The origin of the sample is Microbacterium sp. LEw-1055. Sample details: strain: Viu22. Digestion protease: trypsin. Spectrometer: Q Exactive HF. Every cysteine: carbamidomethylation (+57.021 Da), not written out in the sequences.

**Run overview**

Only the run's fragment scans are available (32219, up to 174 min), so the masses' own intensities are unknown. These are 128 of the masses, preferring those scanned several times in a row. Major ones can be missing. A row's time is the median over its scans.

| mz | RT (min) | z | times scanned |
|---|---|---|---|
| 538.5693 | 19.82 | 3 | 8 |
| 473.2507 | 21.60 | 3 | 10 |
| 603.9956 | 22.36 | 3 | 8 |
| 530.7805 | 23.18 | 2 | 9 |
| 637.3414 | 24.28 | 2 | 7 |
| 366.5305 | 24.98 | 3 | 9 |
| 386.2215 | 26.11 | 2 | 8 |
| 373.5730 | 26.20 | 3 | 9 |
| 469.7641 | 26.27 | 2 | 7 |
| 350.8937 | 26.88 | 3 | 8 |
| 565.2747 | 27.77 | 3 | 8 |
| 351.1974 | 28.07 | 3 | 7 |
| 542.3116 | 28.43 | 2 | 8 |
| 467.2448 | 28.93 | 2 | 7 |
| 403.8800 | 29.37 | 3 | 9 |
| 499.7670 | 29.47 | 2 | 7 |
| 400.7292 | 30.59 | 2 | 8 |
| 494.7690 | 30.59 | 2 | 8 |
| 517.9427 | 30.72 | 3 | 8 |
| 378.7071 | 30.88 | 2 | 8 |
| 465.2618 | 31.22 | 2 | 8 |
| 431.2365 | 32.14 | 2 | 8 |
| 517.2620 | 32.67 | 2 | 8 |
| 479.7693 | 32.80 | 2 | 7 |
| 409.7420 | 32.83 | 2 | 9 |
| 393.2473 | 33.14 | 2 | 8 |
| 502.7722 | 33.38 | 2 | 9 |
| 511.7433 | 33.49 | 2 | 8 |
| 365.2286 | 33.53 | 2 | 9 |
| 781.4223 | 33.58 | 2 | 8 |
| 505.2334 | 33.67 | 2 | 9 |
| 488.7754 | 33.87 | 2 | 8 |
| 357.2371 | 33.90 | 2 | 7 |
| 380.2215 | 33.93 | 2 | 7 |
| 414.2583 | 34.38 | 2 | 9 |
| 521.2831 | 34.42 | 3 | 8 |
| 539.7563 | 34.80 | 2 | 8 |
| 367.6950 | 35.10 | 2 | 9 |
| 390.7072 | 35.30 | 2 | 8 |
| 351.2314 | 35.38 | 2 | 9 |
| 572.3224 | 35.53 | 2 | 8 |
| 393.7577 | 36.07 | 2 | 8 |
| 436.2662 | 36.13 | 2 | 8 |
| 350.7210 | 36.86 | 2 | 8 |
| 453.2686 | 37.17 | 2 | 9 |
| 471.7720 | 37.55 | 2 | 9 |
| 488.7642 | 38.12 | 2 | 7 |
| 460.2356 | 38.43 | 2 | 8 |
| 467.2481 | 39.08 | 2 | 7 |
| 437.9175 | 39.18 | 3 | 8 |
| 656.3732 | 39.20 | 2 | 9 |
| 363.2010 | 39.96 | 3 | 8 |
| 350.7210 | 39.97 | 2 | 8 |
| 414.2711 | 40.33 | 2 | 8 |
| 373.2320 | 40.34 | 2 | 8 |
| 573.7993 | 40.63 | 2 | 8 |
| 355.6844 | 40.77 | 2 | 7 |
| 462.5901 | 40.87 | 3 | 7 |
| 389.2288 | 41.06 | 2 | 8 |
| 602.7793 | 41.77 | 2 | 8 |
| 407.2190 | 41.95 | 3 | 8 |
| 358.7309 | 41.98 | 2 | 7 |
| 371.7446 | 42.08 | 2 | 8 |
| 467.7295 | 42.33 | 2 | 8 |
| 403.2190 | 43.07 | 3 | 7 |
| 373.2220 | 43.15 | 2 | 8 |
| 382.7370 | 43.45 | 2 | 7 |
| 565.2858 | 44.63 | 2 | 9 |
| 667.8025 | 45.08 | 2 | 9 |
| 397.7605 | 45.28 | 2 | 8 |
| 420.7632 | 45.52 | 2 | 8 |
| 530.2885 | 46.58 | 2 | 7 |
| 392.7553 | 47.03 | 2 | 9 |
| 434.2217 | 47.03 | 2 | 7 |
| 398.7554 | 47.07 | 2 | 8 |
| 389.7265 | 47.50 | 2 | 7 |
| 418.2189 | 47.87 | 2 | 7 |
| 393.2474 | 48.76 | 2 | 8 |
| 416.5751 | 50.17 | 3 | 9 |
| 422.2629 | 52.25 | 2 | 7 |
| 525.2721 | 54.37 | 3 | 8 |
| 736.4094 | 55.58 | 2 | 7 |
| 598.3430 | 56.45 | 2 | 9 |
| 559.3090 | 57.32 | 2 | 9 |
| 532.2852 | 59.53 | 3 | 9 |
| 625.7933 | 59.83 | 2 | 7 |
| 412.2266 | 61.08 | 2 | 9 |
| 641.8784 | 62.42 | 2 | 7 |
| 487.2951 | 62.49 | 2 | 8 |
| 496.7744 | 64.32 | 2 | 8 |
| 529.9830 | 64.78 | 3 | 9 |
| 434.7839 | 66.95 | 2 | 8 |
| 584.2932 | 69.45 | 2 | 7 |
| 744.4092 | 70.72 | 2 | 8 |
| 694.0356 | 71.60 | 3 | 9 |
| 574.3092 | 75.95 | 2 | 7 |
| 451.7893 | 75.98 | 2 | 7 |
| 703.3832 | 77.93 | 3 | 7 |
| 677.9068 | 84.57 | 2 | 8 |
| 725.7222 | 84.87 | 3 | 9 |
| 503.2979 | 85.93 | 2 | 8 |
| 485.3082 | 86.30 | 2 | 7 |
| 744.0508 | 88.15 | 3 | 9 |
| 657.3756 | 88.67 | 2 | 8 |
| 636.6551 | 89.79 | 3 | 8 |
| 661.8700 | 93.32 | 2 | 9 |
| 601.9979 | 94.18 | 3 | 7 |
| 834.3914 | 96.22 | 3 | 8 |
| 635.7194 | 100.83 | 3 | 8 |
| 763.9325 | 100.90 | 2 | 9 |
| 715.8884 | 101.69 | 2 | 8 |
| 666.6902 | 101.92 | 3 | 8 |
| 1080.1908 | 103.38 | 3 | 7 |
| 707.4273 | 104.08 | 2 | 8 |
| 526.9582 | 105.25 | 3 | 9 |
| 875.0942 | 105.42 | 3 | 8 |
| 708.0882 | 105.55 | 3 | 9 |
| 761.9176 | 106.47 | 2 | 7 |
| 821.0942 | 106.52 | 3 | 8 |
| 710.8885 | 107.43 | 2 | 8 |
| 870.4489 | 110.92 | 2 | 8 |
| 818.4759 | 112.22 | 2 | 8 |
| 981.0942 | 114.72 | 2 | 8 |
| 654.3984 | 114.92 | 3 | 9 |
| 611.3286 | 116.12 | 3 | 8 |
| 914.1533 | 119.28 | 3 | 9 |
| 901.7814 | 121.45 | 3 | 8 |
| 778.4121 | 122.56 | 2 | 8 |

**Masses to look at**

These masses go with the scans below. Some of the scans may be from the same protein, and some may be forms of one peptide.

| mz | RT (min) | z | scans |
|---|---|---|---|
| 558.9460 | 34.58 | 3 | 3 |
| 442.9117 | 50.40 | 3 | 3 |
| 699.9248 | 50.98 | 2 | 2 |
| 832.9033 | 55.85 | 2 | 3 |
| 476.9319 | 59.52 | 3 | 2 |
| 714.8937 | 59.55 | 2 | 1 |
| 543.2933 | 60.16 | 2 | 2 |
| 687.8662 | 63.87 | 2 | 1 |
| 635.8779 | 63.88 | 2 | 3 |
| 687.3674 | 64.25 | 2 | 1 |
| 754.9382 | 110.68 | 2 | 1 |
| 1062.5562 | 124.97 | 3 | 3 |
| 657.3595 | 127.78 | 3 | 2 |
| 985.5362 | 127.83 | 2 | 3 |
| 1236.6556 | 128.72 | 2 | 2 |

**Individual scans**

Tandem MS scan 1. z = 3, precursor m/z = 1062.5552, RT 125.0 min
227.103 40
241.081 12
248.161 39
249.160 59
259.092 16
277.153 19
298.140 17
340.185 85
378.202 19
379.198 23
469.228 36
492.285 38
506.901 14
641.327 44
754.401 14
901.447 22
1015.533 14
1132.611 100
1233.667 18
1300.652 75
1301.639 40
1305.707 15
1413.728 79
Hits:
* IYTLSEGHITGQLPIEEATPEALMVLMTK (prob. 90%)
From: Xylose ABC transporter ATP-binding protein (xylG_1, A0A4Y3QID6, Microbacterium testaceum)
Ions assigned:
  248.161 y2+
  379.198 y3+
  492.285 y4+
  1132.611 y10+
  1233.667 y11+
  277.153 b2+
  378.202 b3+
  901.447 b8+
  1300.652 b12+
  1413.728 b13+
  249.160 a2+
  227.103 internal-PE
  241.081 internal-EE-H2O
  259.092 internal-EE
  298.140 internal-PEA
  340.185 internal-PIE
  469.228 internal-PIEE

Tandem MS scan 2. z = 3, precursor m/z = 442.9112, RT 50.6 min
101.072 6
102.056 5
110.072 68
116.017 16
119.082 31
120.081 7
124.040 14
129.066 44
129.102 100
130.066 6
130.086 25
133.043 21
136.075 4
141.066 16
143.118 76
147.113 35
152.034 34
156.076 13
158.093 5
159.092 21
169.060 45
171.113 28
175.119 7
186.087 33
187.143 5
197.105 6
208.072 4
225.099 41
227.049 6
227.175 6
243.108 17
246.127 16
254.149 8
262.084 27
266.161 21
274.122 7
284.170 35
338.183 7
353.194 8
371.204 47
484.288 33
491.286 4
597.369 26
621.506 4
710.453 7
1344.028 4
Hits:
* GQGITCIIISHK (prob. 99%)
From: a variant or close relative of Xylose ABC transporter ATP-binding protein (xylG_1, A0A4Y3QID6, Microbacterium testaceum)
Ions assigned:
  147.113 y1+
  284.170 y2+
  371.204 y3+
  484.288 y4+
  597.369 y5+
  710.453 y6+
  186.087 b2+
  243.108 b3+
  129.102 y1-H2O+
  130.086 y1-NH3+
  266.161 y2-H2O+
  353.194 y3-H2O+
  169.060 b2-NH3+
  225.099 b3-H2O+
  338.183 b4-H2O+
  158.093 a2+
  143.118 internal-GI-CO
  171.113 internal-GI
  227.175 internal-II
  246.127 internal-CI-CO
  262.084 internal-TC
  274.122 internal-CI
  101.072 Imm-Q
  110.072 Imm-H
  133.043 Imm-C(cam)

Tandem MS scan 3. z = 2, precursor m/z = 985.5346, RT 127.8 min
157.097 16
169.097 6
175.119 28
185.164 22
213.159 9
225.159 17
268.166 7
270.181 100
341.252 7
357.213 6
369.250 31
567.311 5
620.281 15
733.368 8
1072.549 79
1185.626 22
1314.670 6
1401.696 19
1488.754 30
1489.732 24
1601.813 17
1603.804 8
Hits:
* GVLVISSELPELLGICDR (prob. 99%)
From: Xylose ABC transporter ATP-binding protein (xylG_1, A0A4Y3QID6, Microbacterium testaceum)
Ions assigned:
  175.119 y1+
  620.281 y5+
  733.368 y6+
  1072.549 y9+
  1185.626 y10+
  1314.670 y11+
  1401.696 y12+
  1601.813 y14+
  157.097 b2+
  270.181 b3+
  369.250 b4+
  341.252 a4+
  185.164 internal-VL-CO
  213.159 internal-VL

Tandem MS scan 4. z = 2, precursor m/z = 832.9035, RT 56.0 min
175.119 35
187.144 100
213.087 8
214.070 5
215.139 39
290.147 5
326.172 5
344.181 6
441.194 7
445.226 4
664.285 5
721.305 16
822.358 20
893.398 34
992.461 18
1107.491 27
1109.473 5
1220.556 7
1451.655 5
Hits:
* TIETLDVATGGTSEDR (prob. 99%)
From: Xylose ABC transporter ATP-binding protein (xylG_1, A0A4Y3QID6, Microbacterium testaceum)
Ions assigned:
  175.119 y1+
  290.147 y2+
  664.285 y6+
  721.305 y7+
  822.358 y8+
  893.398 y9+
  992.461 y10+
  1107.491 y11+
  1220.556 y12+
  215.139 b2+
  344.181 b3+
  445.226 b4+
  326.172 b3-H2O+
  187.144 a2+

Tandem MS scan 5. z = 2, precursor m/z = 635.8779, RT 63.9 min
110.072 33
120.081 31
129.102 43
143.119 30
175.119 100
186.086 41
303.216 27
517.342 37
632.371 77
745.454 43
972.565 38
Hits:
* GAGLNLIDTIKR (prob. 99%)
From: Xylose ABC transporter ATP-binding protein (xylG_1, A0A4Y3QID6, Microbacterium testaceum)
Ions assigned:
  175.119 y1+
  303.216 y2+
  517.342 y4+
  632.371 y5+
  745.454 y6+
  972.565 y8+
  186.086 b3+

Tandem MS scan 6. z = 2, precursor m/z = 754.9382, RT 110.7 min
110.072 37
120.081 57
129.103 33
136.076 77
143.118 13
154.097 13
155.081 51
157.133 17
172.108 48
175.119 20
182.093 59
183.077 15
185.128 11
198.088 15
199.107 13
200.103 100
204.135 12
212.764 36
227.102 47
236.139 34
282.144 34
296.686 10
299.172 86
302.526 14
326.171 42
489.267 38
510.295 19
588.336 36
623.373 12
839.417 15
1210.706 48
Hits:
* QAVPEVLALVGLDGK (prob. 90%)
From: Cell division ATP-binding protein FtsE (ftsE, A0A2T7WTT4, Microbacterium testaceum)
Ions assigned:
  204.135 y2+
  489.267 y5+
  588.336 y6+
  1210.706 y12+
  200.103 b2+
  299.172 b3+
  129.103 y1-H2O+
  182.093 b2-H2O+
  183.077 b2-NH3+
  282.144 b3-NH3+
  172.108 a2+
  157.133 internal-LA-CO
  185.128 internal-LA
  199.107 internal-PE-CO
  227.102 internal-PE
  326.171 internal-VPE
  510.295 internal-PEVLA
  623.373 internal-PEVLAL

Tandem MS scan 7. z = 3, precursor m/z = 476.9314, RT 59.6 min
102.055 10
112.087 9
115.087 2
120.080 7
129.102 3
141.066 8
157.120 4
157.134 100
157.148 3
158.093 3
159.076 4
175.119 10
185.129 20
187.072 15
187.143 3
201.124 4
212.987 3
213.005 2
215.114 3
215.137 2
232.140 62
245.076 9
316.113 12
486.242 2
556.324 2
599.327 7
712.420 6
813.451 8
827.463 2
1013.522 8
Hits:
* AIADEVTIIRDGR (prob. 90%)
From: Xylose ABC transporter ATP-binding protein (xylG_1, A0A4Y3QID6, Microbacterium testaceum)
Ions assigned:
  175.119 y1+
  232.140 y2+
  185.129 b2+
  599.327 b11++
  158.093 y1-NH3+
  215.114 y2-NH3+
  486.242 y4-NH3+
  157.134 a2+
  159.076 internal-AD-CO
  187.072 internal-AD
  187.143 internal-TI-CO
  201.124 internal-VT
  215.137 internal-TI
  245.076 internal-DE
  316.113 internal-ADE
  102.055 Imm-E
  112.087 Imm-R-NH3

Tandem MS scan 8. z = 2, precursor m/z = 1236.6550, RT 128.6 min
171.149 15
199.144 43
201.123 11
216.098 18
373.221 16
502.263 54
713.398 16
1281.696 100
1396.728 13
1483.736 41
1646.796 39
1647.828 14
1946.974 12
Hits:
* VVLSQWLYSDPEVLILDEPTR (prob. 90%)
From: Xylose ABC transporter ATP-binding protein (xylG_1, A0A4Y3QID6, Microbacterium testaceum)
Ions assigned:
  373.221 y3+
  502.263 y4+
  1281.696 y11+
  1396.728 y12+
  1483.736 y13+
  1646.796 y14+
  199.144 b2+
  713.398 b6+
  171.149 a2+
  201.123 internal-LS
  216.098 internal-SQ

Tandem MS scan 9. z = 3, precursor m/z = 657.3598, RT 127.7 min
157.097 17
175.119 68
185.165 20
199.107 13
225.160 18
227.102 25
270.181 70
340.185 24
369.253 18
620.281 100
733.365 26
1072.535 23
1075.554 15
The same neutral mass as scan 3, in a different charge state and at about the same time. Shared peaks include scan 3's b2+, b3+, b4+, y1+, y5+, y6+ and y9+.
Hits:
* GVLVISSELPELLGICDR (prob. 90%)
From: Xylose ABC transporter ATP-binding protein (xylG_1, A0A4Y3QID6, Microbacterium testaceum)
Ions assigned:
  175.119 y1+
  620.281 y5+
  733.365 y6+
  1072.535 y9+
  157.097 b2+
  270.181 b3+
  369.253 b4+
  199.107 internal-PE-CO
  227.102 internal-PE
  340.185 internal-ELP

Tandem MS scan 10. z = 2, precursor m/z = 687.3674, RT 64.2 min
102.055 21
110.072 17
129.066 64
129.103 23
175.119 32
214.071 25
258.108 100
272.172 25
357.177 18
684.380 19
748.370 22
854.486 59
Hits:
* AGEVVGIAGLM(ox)GAGR (prob. 90%)
From: Xylose ABC transporter ATP-binding protein (xylG_1, A0A4Y3QID6, Microbacterium testaceum)
Ions assigned:
  175.119 y1+
  129.066 b2+
  258.108 b3+
  357.177 b4+
  684.380 y8-CH4SO+
  854.486 y10-CH4SO+
  102.055 Imm-E

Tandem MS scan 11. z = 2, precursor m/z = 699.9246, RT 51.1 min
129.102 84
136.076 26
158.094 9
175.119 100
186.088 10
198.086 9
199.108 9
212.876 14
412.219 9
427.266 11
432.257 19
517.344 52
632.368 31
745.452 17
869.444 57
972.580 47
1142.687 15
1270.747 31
Compared with scan 5, this peptide measures about 128.09 Da heavier. Recurring here: that scan's y1+, y4+, y5+, y6+ and y8+.
Hits:
* KGAGLNLIDTIKR (prob. 99%)
From: Xylose ABC transporter ATP-binding protein (xylG_1, A0A4Y3QID6, Microbacterium testaceum)
Ions assigned:
  175.119 y1+
  517.344 y4+
  632.368 y5+
  745.452 y6+
  972.580 y8+
  1142.687 y10+
  1270.747 y12+
  427.266 b5+
  158.094 y1-NH3+
  186.088 internal-GAG

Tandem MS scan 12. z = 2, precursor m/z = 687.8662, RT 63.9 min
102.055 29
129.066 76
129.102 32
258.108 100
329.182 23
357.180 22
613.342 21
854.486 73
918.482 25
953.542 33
Hits:
* AGEVVGIAGLM(ox)GAGR at M+1 (prob. 80%)
From: Xylose ABC transporter ATP-binding protein (xylG_1, A0A4Y3QID6, Microbacterium testaceum), if the peptide is right
Ions assigned:
  918.482 y10+
  129.066 b2+
  258.108 b3+
  357.180 b4+
  613.342 y7-CH4SO+
  854.486 y10-CH4SO+
  329.182 a4+
  102.055 Imm-E

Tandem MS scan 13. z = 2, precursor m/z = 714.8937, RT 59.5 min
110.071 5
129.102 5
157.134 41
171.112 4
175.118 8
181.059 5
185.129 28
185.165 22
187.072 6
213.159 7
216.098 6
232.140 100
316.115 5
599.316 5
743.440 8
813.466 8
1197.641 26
Same neutral mass as scan 7, in a different charge state and at about the same time. Recurring here: that scan's b2+, b11++, y1+ and y2+.
Hits:
* AIADEVTIIRDGR (prob. 90%)
From: Xylose ABC transporter ATP-binding protein (xylG_1, A0A4Y3QID6, Microbacterium testaceum)
Ions assigned:
  175.118 y1+
  232.140 y2+
  185.129 b2+
  1197.641 b11+
  599.316 b11++
  813.466 y7-NH3+
  157.134 a2+
  187.072 internal-AD
  316.115 internal-ADE

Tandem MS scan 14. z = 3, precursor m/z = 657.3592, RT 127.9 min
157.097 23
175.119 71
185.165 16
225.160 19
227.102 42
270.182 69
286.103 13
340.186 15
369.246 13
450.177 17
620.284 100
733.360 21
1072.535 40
The same neutral mass as scan 3, at another charge and at about the same time. The peaks in common include that scan's b2+, b3+, b4+, y1+, y5+, y6+ and y9+.
Hits:
* GVLVISSELPELLGICDR (prob. 90%)
From: Xylose ABC transporter ATP-binding protein (xylG_1, A0A4Y3QID6, Microbacterium testaceum)
Ions assigned:
  175.119 y1+
  450.177 y3+
  620.284 y5+
  733.360 y6+
  1072.535 y9+
  157.097 b2+
  270.182 b3+
  369.246 b4+
  227.102 internal-PE
  340.186 internal-ELP

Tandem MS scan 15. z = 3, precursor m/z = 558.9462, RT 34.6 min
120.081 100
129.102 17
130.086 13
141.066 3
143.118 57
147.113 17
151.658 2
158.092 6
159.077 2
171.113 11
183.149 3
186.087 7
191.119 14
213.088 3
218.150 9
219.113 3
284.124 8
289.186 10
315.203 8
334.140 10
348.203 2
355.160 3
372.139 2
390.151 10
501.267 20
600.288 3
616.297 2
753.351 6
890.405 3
Hits:
* AVFADAPIHHDPDAAK (prob. 99%)
Ions assigned:
  147.113 y1+
  218.150 y2+
  289.186 y3+
  501.267 y5+
  616.297 y6+
  753.351 y7+
  890.405 y8+
  171.113 b2+
  129.102 y1-H2O+
  130.086 y1-NH3+
  143.118 a2+
  191.119 internal-FA-CO
  213.088 internal-DP
  219.113 internal-FA
  284.124 internal-DAP
  334.140 internal-FAD
  348.203 internal-PIH
  355.160 internal-ADAP
  390.151 internal-HHD
  600.288 internal-PIHHD
  120.081 Imm-F

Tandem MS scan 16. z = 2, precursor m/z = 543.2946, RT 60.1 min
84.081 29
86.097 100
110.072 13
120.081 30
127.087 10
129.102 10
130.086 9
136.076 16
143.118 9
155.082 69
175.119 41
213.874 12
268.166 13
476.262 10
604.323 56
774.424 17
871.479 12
Hits:
* VDPGLGAGMIR (prob. 90%)
Ions assigned:
  175.119 y1+
  476.262 y4+
  604.323 y6+
  774.424 y8+
  871.479 y9+
  127.087 internal-PG-CO
  155.082 internal-PG
  268.166 internal-PGL
  86.097 Imm-L/I

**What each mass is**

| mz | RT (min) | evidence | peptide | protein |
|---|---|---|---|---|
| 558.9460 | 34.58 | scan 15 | AVFADAPIHHDPDAAK | - |
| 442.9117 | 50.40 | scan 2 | GQGITCIIISHK | a variant or close relative of Xylose ABC transporter ATP-binding protein (A0A4Y3QID6) |
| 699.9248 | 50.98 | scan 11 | KGAGLNLIDTIKR | Xylose ABC transporter ATP-binding protein (A0A4Y3QID6) |
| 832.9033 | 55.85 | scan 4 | TIETLDVATGGTSEDR | Xylose ABC transporter ATP-binding protein (A0A4Y3QID6) |
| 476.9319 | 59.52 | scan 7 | AIADEVTIIRDGR | Xylose ABC transporter ATP-binding protein (A0A4Y3QID6) |
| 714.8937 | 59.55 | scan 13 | AIADEVTIIRDGR | Xylose ABC transporter ATP-binding protein (A0A4Y3QID6) |
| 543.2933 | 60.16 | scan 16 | VDPGLGAGMIR | - |
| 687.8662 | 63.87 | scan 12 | AGEVVGIAGLM(ox)GAGR at M+1 (uncertain) | Xylose ABC transporter ATP-binding protein (A0A4Y3QID6), if the peptide is right |
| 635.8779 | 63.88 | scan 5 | GAGLNLIDTIKR | Xylose ABC transporter ATP-binding protein (A0A4Y3QID6) |
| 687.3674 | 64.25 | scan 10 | AGEVVGIAGLM(ox)GAGR | Xylose ABC transporter ATP-binding protein (A0A4Y3QID6) |
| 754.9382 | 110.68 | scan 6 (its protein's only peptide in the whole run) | QAVPEVLALVGLDGK | ftsE (rests on one peptide) |
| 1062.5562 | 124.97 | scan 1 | IYTLSEGHITGQLPIEEATPEALMVLMTK | Xylose ABC transporter ATP-binding protein (A0A4Y3QID6) |
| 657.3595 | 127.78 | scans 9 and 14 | GVLVISSELPELLGICDR | Xylose ABC transporter ATP-binding protein (A0A4Y3QID6) |
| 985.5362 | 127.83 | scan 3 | GVLVISSELPELLGICDR | Xylose ABC transporter ATP-binding protein (A0A4Y3QID6) |
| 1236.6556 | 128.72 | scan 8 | VVLSQWLYSDPEVLILDEPTR | Xylose ABC transporter ATP-binding protein (A0A4Y3QID6) |

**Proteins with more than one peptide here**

- Scans 1, 2, 3, 4, 5, 7, 8, 9, 10, 11, 13 and 14: 9 peptides of Xylose ABC transporter ATP-binding protein (xylG_1, A0A4Y3QID6, Microbacterium testaceum) or of its close relatives. Scan 12 may belong here too.